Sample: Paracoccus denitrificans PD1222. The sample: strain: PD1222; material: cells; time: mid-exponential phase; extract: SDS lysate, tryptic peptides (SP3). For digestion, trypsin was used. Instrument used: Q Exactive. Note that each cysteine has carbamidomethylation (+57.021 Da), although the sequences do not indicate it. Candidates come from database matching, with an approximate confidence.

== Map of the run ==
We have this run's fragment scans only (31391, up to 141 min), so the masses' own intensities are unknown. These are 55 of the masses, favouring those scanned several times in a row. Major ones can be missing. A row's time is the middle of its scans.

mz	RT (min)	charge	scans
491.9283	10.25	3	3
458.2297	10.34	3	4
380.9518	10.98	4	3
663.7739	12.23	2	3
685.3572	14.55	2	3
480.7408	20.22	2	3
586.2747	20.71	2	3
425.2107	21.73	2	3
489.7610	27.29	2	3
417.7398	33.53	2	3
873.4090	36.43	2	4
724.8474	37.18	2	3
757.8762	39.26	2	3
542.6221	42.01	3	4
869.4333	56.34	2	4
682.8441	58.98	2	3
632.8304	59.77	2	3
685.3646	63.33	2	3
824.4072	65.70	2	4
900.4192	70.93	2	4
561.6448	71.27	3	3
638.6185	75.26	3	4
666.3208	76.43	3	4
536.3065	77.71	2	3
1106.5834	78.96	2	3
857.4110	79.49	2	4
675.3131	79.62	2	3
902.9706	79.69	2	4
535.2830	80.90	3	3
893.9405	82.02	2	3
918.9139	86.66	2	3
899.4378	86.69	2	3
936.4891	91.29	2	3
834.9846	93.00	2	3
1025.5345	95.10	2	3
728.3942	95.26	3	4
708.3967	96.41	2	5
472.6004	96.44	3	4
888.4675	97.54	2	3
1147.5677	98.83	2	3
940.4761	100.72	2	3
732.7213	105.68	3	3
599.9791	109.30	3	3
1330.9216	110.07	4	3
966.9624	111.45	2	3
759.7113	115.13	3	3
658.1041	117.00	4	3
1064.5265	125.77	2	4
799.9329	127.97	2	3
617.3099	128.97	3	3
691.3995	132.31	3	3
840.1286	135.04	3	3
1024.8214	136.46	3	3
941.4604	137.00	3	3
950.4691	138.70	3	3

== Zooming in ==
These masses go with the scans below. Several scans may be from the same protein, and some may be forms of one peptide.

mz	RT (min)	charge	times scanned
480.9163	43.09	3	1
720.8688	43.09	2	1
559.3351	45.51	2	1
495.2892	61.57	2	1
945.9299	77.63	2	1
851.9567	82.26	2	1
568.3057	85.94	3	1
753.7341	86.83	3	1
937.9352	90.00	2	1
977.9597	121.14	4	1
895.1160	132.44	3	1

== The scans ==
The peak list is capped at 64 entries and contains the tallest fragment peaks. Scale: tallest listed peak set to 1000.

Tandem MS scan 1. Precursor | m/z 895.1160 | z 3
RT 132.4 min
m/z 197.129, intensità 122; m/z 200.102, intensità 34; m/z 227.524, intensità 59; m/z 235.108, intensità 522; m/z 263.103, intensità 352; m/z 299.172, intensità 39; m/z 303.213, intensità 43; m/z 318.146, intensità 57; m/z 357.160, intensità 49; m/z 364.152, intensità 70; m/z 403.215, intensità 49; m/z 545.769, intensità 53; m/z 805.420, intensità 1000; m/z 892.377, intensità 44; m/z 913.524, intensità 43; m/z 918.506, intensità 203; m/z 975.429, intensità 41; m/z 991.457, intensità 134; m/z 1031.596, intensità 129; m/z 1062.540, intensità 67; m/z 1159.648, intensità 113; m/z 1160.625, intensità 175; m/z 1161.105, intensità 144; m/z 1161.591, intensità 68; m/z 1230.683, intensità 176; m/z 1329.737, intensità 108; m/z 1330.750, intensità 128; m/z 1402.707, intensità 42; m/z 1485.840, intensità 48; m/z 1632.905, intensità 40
Proposed sequence: DFTPVCTTEFGVVAQLIPEFEKR [99%]
Assigned peaks:
197.129 → int(PV)
200.102 → int(AQ)
235.108 → a2
263.103 → b2
299.172 → int(VAQ)
303.213 → y2
357.160 → int(PVC)
364.152 → b3
403.215 → y6^2
805.420 → y6
918.506 → y7
1031.596 → y8
1062.540 → y18^2
1159.648 → y9
1230.683 → y10
1329.737 → y11
1330.750 → y11 13C
1485.840 → y13
1632.905 → y14

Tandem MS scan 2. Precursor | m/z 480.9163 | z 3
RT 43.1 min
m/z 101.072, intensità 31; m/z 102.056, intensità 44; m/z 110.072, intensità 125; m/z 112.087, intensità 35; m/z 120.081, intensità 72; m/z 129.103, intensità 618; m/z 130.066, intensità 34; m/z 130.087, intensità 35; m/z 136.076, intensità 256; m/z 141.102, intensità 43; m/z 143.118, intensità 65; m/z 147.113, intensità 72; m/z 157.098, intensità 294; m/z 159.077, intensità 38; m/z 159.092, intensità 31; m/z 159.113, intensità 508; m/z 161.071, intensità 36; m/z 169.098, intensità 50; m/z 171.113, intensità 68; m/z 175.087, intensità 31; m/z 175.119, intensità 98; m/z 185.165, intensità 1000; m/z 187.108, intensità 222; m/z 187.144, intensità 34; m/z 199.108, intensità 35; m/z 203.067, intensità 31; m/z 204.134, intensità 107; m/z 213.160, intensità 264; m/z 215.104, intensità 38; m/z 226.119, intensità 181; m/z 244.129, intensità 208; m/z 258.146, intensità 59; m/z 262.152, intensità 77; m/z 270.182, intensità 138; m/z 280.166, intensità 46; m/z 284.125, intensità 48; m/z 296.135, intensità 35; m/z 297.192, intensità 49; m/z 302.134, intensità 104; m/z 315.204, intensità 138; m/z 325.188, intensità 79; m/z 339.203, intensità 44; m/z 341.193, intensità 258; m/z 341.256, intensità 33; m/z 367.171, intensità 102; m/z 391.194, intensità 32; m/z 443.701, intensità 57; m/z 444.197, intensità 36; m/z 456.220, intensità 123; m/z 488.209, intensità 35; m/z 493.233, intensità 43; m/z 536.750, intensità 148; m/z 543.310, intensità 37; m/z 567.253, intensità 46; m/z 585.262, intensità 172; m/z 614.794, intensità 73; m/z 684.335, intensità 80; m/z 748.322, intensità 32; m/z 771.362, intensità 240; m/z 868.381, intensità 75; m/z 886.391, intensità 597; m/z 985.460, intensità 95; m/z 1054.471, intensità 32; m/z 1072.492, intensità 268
Proposed sequence: VLGVSVDSVEDHGK [99%]
Assigned peaks:
102.056 → Imm-E
110.072 → Imm-H
129.103 → y1-H2O
130.087 → y1-NH3
143.118 → int(LG-CO)
147.113 → y1
157.098 → int(GV)
171.113 → int(LG)
185.165 → a2
187.108 → y2-NH3
203.067 → int(DS)
204.134 → y2
213.160 → b2
215.104 → int(VD)
226.119 → int(GVS-H2O)
244.129 → int(GVS)
270.182 → b3
284.125 → int(SVD-H2O)
302.134 → int(SVD)
341.193 → y3
391.194 → y11^3
443.701 → y8^2
456.220 → y4
493.233 → y9^2
536.750 → y10^2
567.253 → y5-H2O
585.262 → y5
614.794 → y12^2
684.335 → y6
771.362 → y7
868.381 → y8-H2O
886.391 → y8
985.460 → y9
1054.471 → y10-H2O
1072.492 → y10

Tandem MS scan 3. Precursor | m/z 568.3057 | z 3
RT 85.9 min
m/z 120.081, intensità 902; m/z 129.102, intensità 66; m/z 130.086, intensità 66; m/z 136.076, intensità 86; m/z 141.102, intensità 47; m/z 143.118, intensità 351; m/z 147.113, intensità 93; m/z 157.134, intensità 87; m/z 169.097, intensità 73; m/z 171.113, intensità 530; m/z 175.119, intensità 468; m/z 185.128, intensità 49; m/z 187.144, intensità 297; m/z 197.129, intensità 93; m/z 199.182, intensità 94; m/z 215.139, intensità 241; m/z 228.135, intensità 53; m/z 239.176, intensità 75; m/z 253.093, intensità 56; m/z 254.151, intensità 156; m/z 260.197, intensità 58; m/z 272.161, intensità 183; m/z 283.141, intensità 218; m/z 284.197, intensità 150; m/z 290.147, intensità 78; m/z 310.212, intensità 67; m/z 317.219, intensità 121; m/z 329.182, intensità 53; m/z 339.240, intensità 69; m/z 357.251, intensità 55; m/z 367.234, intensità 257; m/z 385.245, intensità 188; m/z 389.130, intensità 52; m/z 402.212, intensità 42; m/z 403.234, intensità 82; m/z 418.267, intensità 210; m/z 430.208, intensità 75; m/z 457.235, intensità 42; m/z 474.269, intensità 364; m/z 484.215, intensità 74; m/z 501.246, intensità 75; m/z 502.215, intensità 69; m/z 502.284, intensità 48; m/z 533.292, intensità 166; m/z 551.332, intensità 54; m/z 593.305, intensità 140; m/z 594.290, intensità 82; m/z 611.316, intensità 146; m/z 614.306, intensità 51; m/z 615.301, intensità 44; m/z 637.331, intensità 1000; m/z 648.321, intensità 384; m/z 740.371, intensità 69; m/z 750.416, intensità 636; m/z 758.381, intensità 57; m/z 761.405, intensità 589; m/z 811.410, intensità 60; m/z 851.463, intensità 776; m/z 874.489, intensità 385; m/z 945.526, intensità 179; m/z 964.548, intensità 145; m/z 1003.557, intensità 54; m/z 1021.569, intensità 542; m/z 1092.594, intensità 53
Proposed sequence: VAGTPANFAIIDDTGLK [99%]
Assigned peaks:
120.081 → Imm-F
129.102 → y1-H2O
130.086 → y1-NH3
143.118 → a2
147.113 → y1
171.113 → b2
228.135 → b3
254.151 → int(TGL-H2O)
260.197 → y2
272.161 → int(TGL)
283.141 → int(PAN)
317.219 → y3
329.182 → b4
389.130 → int(DDTG)
418.267 → y4
430.208 → int(PANF)
501.246 → int(PANFA)
533.292 → y5
593.305 → b7-H2O
594.290 → b7-NH3
611.316 → b7
648.321 → y6
740.371 → b8-H2O
758.381 → b8
761.405 → y7
811.410 → b9-H2O
874.489 → y8
945.526 → y9
1092.594 → y10
Probable second peptide in the scan: IGLTLYALDR (2+), giving y1 175.119, b3 284.197, y2 290.147, b4 385.245, y3 403.234, y4 474.269, y5 637.331, y6 750.416, y7 851.463, y8 964.548, y9 1021.569

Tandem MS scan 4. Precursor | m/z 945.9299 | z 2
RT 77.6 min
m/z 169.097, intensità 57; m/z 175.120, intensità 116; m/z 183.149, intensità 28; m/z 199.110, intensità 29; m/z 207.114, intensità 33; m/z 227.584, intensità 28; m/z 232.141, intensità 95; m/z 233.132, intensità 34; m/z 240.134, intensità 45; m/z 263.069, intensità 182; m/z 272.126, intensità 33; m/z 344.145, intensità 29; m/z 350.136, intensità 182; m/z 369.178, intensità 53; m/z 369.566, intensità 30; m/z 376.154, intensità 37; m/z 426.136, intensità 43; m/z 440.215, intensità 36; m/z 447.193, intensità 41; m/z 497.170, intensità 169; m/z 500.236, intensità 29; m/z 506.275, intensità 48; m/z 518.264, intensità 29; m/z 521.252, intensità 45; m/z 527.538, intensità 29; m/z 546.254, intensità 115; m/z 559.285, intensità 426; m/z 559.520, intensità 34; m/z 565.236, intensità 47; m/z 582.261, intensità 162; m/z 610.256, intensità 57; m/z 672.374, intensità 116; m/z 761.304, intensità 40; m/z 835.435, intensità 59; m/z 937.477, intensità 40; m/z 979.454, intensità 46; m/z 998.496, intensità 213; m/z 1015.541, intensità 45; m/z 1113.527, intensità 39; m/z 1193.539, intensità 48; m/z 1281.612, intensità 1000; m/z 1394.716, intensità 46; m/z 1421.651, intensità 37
Proposed sequence: AYDM[+15.9949]LPADYYLPTEGR [99%]
Assigned peaks:
169.097 → int(PA)
175.120 → y1
199.110 → int(PT)
207.114 → a2
232.141 → y2
263.069 → int(DM[+15.9949])
350.136 → b3
376.154 → int(DM[+15.9949]L)
426.136 → int(YDM[+15.9949])
497.170 → b4
546.254 → b5-CH4SO
559.285 → y5
582.261 → a5
610.256 → b5
672.374 → y6
835.435 → y7
998.496 → y8
1113.527 → y9
1281.612 → y11

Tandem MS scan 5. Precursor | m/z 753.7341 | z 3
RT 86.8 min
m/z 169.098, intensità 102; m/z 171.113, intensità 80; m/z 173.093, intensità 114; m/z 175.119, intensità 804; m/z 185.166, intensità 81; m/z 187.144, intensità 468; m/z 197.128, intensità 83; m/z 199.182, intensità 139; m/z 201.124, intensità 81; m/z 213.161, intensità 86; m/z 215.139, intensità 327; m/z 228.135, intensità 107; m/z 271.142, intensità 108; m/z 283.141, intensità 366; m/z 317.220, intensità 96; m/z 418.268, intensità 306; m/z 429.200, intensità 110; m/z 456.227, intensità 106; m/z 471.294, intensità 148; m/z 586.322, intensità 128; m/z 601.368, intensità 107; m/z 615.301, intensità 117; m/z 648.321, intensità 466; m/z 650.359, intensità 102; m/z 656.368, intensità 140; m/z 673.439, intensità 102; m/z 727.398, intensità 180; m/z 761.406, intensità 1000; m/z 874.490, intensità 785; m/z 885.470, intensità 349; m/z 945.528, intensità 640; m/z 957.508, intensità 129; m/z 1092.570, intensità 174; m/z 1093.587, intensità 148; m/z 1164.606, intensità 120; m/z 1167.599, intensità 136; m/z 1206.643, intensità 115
Against scan 3, this peptide measures about 556.29 Da heavier. Recurring here: that scan's y3, y4, y6, y7, y8 and y9. Shifted by that mass: that scan's b2 to 727.398 (b7 here), b4 to 885.470 (b9 here), b7 to 1167.599 (b12 here).
Proposed sequence: ADIEKVAGTPANFAIIDDTGLK [99%]
Assigned peaks:
169.098 → int(PA)
171.113 → int(VA)
201.124 → y4-NH3^2
228.135 → int(VAG)
283.141 → int(PAN)
317.220 → y3
418.268 → y4
429.200 → b4
648.321 → y6
656.368 → b6
727.398 → b7
761.406 → y7
874.490 → y8
885.470 → b9
945.528 → y9
1167.599 → b12
1206.643 → y11

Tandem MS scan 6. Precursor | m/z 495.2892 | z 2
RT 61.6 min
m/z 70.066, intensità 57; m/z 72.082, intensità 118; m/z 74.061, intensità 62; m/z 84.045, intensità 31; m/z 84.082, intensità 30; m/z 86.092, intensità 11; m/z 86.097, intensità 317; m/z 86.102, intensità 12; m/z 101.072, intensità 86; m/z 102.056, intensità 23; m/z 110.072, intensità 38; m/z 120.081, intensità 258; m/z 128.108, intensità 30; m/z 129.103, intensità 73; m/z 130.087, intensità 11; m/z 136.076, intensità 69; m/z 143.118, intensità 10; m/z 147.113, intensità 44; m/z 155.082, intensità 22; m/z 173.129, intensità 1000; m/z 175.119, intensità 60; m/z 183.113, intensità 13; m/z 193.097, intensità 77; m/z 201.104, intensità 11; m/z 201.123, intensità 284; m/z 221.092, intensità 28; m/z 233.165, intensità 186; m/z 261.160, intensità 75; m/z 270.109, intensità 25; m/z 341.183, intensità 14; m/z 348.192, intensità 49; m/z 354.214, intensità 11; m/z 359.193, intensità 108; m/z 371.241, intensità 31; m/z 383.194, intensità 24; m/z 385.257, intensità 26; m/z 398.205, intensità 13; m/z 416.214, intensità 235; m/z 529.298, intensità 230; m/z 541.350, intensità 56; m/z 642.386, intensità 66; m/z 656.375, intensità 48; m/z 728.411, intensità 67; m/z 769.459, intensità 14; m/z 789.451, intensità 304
Proposed sequence: TVFIIGPDK [99%]
Assigned peaks:
70.066 → Imm-P
72.082 → Imm-V
74.061 → a1
84.082 → Imm-K-NH3
86.097 → Imm-L/I
120.081 → Imm-F
129.103 → y1-H2O
130.087 → y1-NH3
147.113 → y1
155.082 → int(GP)
173.129 → a2
183.113 → b2-H2O
201.123 → b2
233.165 → int(FI-CO)
261.160 → int(FI)
270.109 → int(GPD)
341.183 → y3-H2O
348.192 → b3
359.193 → y3
383.194 → int(IGPD)
398.205 → y4-H2O
416.214 → y4
529.298 → y5
642.386 → y6
789.451 → y7
Probable second peptide in the scan: GYLDGIPVR (2+), giving y1 175.119, b2 221.092, y3 371.241, y5 541.350, y6 656.375, y7 769.459

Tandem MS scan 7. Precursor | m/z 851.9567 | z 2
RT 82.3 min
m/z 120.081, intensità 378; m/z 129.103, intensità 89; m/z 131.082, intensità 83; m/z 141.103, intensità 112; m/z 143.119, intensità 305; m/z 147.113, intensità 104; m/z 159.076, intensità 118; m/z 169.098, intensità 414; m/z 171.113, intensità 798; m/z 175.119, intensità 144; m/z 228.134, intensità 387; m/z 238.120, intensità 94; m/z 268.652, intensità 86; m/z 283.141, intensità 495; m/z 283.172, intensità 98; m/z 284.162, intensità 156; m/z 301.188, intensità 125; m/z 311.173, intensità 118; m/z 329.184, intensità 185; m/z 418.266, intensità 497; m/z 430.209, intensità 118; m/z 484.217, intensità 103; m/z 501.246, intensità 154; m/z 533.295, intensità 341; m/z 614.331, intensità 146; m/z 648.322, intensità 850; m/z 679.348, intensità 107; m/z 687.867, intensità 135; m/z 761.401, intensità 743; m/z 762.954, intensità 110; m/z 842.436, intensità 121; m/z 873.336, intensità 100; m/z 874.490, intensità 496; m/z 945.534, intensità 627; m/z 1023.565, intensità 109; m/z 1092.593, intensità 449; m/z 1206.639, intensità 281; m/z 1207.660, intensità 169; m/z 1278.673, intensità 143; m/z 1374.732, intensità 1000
Same neutral mass as scan 3, at another charge, but 4 min earlier. The peaks in common include scan 3's y1, y4, y5, y6, y7, y8, y9 and y10.
Proposed sequence: VAGTPANFAIIDDTGLK [99%]
Assigned peaks:
120.081 → Imm-F
129.103 → y1-H2O
131.082 → int(GT-CO)
141.103 → int(PA-CO)
143.119 → a2
147.113 → y1
159.076 → int(GT)
169.098 → int(PA)
171.113 → b2
228.134 → b3
283.141 → int(PAN)
301.188 → a4
311.173 → b4-H2O
329.184 → b4
418.266 → y4
430.209 → int(PANF)
501.246 → int(PANFA)
533.295 → y5
614.331 → int(PANFAI)
648.322 → y6
679.348 → y13-NH3^2
687.867 → y13^2
761.401 → y7
874.490 → y8
945.534 → y9
1092.593 → y10
1206.639 → y11
1374.732 → y13

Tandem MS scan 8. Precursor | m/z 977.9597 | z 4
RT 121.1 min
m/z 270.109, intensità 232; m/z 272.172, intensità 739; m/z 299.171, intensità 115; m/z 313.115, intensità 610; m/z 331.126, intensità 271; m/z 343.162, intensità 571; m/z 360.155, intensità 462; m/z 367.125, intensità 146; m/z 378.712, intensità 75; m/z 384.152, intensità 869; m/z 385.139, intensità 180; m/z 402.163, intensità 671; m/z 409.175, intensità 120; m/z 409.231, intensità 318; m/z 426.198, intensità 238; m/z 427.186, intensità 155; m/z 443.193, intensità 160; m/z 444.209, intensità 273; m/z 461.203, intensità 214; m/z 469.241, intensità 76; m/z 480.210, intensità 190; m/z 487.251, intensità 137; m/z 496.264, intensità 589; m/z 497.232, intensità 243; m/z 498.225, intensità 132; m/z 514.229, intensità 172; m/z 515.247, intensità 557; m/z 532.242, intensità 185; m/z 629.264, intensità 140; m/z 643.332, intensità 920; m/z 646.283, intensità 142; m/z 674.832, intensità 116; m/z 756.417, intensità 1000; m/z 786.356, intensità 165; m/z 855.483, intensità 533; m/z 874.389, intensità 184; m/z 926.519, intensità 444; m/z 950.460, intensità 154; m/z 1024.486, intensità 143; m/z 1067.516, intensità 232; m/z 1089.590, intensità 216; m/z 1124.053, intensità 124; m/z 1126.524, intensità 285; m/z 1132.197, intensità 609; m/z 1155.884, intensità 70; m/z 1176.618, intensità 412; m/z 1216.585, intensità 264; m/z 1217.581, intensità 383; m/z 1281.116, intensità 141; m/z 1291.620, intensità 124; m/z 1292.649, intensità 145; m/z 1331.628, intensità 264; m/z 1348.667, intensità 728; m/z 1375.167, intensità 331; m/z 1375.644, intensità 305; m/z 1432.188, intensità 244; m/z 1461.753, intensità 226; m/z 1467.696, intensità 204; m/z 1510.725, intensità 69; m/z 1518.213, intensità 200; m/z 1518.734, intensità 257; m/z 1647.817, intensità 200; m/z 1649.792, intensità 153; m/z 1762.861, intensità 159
Proposed sequence: INDTAPDFTANSTEGQISFHDWIGDSYAVLFSHPR [99%]
Assigned peaks:
272.172 → y2
299.171 → int(GQI)
313.115 → int(NDT-H2O)
331.126 → int(NDT)
343.162 → b3
360.155 → int(PDF)
378.712 → y6^2
402.163 → int(NDTA)
409.231 → y3
426.198 → b4-H2O
427.186 → b4-NH3
444.209 → b4
461.203 → int(PDFT)
487.251 → a5
496.264 → y4
497.232 → b5-H2O
498.225 → b5-NH3
515.247 → b5
532.242 → int(PDFTA)
643.332 → y5
646.283 → int(PDFTAN)
674.832 → y12^2
756.417 → y6
855.483 → y7
874.389 → b8
926.519 → y8
950.460 → y16^2
1067.516 → y18^2
1089.590 → y9
1124.053 → y19^2
1132.197 → y30^3
1155.884 → y31^3
1176.618 → y10
1216.585 → y21^2
1281.116 → y22^2
1331.628 → y23^2
1348.667 → y12
1375.167 → y24^2
1432.188 → y25^2
1461.753 → y13
1467.696 → y26^2
1518.213 → y27^2
1647.817 → y14
1762.861 → y15

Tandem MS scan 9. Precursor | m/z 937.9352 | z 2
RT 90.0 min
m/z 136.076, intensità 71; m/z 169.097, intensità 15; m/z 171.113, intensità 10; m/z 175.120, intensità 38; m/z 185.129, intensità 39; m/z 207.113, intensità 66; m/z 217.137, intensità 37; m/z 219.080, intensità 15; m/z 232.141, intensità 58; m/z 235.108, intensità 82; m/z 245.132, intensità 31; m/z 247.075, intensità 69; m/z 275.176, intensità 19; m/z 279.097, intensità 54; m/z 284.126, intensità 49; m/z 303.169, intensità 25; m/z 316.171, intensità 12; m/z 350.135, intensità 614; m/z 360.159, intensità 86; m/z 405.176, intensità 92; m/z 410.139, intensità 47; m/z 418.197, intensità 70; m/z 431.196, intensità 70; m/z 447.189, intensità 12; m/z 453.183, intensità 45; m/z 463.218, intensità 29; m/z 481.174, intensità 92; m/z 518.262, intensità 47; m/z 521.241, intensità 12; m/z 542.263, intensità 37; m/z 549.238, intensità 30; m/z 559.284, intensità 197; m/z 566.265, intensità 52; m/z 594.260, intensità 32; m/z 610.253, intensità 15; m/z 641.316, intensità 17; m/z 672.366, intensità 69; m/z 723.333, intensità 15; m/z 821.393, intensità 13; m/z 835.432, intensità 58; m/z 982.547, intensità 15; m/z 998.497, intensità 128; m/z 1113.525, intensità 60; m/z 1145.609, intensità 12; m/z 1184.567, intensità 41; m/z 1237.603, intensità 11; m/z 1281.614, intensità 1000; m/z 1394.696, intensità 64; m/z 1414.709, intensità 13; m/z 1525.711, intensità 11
Compared with scan 4, this peptide measures about 15.99 Da lighter. Recurring here: that scan's y1, y2, y5, y6, y7, y8, y9 and y11. Moved by the same mass: that scan's b4 to 481.174, b5 to 594.260.
Proposed sequence: AYDMLPADYYLPTEGR [99%]
Assigned peaks:
136.076 → Imm-Y
169.097 → int(PA)
175.120 → y1
207.113 → a2
217.137 → int(ML-CO)
219.080 → int(DM-CO)
232.141 → y2
235.108 → b2
245.132 → int(ML)
247.075 → int(DM)
279.097 → int(YD)
284.126 → int(PAD)
350.135 → b3
360.159 → int(DML)
410.139 → int(YDM)
447.189 → int(PADY)
453.183 → a4
481.174 → b4
542.263 → y5-NH3
559.284 → y5
566.265 → a5
594.260 → b5
610.253 → int(PADYY)
641.316 → y11^2
672.366 → y6
723.333 → int(PADYYL)
835.432 → y7
998.497 → y8
1113.525 → y9
1184.567 → y10
1281.614 → y11
1394.696 → y12

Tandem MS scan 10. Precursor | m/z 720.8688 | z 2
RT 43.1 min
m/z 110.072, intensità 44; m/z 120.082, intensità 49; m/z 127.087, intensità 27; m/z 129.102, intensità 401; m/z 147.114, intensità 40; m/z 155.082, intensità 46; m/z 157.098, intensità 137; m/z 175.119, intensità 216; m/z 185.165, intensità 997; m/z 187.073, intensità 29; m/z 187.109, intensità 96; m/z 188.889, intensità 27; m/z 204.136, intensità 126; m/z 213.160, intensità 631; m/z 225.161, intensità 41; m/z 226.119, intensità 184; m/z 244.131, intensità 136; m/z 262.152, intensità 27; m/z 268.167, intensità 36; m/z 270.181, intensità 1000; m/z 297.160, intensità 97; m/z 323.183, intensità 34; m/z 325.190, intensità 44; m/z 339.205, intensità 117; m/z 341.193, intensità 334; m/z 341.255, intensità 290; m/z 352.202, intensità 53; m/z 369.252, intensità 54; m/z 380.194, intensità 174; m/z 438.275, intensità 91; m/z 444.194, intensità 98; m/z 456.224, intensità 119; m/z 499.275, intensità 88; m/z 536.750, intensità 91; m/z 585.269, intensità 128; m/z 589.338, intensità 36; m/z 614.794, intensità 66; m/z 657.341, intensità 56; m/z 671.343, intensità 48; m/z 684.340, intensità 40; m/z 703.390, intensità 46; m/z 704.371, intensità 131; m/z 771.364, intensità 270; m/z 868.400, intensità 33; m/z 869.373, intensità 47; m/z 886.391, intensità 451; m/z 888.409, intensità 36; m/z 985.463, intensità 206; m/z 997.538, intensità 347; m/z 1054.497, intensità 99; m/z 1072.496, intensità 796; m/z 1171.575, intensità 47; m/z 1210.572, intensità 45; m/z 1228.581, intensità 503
The same neutral mass as scan 2, in a different charge state and at about the same time. The peaks in common include that scan's y5, y6, y7, y8, y9, y10, y10^2 and y12^2.
Proposed sequence: VLGVSVDSVEDHGK [99%]
Assigned peaks:
110.072 → Imm-H
129.102 → y1-H2O
147.114 → y1
157.098 → int(GV)
185.165 → a2
187.109 → y2-NH3
204.136 → y2
213.160 → b2
226.119 → int(GVS-H2O)
244.131 → int(GVS)
270.181 → b3
323.183 → y3-H2O
341.193 → y3
341.255 → a4
369.252 → b4
438.275 → b5-H2O
456.224 → y4
536.750 → y10^2
585.269 → y5
614.794 → y12^2
671.343 → y13^2
684.340 → y6
771.364 → y7
869.373 → y8-NH3
886.391 → y8
985.463 → y9
1054.497 → y10-H2O
1072.496 → y10
1171.575 → y11
1210.572 → y12-H2O
1228.581 → y12

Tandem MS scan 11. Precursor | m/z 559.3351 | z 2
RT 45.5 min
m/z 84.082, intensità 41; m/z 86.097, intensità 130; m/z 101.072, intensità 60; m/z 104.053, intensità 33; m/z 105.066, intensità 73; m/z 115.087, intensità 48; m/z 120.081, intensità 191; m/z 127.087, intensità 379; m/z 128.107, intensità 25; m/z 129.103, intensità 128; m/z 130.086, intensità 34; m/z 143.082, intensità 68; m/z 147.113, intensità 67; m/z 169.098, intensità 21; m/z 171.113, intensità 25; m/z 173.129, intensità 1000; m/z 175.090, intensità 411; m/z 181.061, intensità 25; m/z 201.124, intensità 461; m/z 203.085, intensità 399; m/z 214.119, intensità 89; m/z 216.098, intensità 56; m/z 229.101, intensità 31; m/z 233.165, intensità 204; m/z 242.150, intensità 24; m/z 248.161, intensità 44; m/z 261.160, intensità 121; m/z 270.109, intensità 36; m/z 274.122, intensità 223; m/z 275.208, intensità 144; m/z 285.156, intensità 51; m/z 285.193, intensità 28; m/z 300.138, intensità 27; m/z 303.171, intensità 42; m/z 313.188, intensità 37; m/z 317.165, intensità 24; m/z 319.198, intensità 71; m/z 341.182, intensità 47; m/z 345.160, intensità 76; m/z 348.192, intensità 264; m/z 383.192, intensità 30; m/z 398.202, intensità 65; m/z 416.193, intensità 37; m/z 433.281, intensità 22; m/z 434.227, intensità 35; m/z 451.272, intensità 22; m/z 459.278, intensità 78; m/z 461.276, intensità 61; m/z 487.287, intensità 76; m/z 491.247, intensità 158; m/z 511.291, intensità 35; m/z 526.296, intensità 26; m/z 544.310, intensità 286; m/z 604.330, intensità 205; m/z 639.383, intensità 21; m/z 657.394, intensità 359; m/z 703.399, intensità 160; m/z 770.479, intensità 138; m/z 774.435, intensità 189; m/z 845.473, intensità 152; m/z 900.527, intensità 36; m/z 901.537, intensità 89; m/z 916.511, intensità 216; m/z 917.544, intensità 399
Compared with scan 6, the neutral mass is about 128.09 Da heavier. Shared peaks include that scan's b2, b3 and y1. Moved by the same mass: that scan's y3 to 487.287 (y4 here), y4 to 544.310 (y5 here), y5 to 657.394 (y6 here), y6 to 770.479 (y7 here), y7 to 917.544 (y8 here).
Proposed sequence: TVFIIGPDKK [99%]
Assigned peaks:
84.082 → Imm-K-NH3
86.097 → Imm-L/I
120.081 → Imm-F
129.103 → y1-H2O
130.086 → y1-NH3
147.113 → y1
171.113 → int(IG)
173.129 → a2
201.124 → b2
233.165 → int(FI-CO)
261.160 → int(FI)
270.109 → int(GPD)
275.208 → y2
341.182 → int(PDK)
348.192 → b3
383.192 → int(IGPD)
398.202 → int(GPDK)
433.281 → a4
459.278 → y8^2
461.276 → b4
487.287 → y4
526.296 → y5-H2O
544.310 → y5
639.383 → y6-H2O
657.394 → y6
770.479 → y7
900.527 → y8-NH3
917.544 → y8
Probable second peptide in the scan: AMAAAVLGDATK (2+), giving b2 203.085, y2 248.161, b3 274.122, y3 319.198, b4 345.160, y4 434.227, y5 491.247, y6 604.330, y7 703.399, y8 774.435, y9 845.473, y10 916.511

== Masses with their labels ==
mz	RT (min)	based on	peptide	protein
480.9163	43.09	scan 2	VLGVSVDSVEDHGK	Thioredoxin peroxidase (A1B5P6)
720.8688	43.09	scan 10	VLGVSVDSVEDHGK	Thioredoxin peroxidase (A1B5P6)
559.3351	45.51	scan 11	TVFIIGPDKK	Thioredoxin peroxidase (A1B5P6)
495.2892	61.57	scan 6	TVFIIGPDK	Thioredoxin peroxidase (A1B5P6)
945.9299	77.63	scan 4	AYDM[+15.9949]LPADYYLPTEGR	Thioredoxin peroxidase (A1B5P6)
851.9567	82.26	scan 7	VAGTPANFAIIDDTGLK	Thioredoxin peroxidase (A1B5P6)
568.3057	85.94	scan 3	VAGTPANFAIIDDTGLK	Thioredoxin peroxidase (A1B5P6)
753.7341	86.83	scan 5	ADIEKVAGTPANFAIIDDTGLK	Thioredoxin peroxidase (A1B5P6)
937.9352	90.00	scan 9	AYDMLPADYYLPTEGR	Thioredoxin peroxidase (A1B5P6)
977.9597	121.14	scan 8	INDTAPDFTANSTEGQISFHDWIGDSYAVLFSHPR	Thioredoxin peroxidase (A1B5P6)
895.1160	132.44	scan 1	DFTPVCTTEFGVVAQLIPEFEKR	Thioredoxin peroxidase (A1B5P6)

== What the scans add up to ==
- Scans 1, 2, 3, 4, 5, 6, 7, 8, 9, 10 and 11: 8 peptides of Thioredoxin peroxidase (Pden_2756, A1B5P6). These scans cover residues 5-62, 66-79, 82-103, 107-122 and 132-141 of its 218 residues.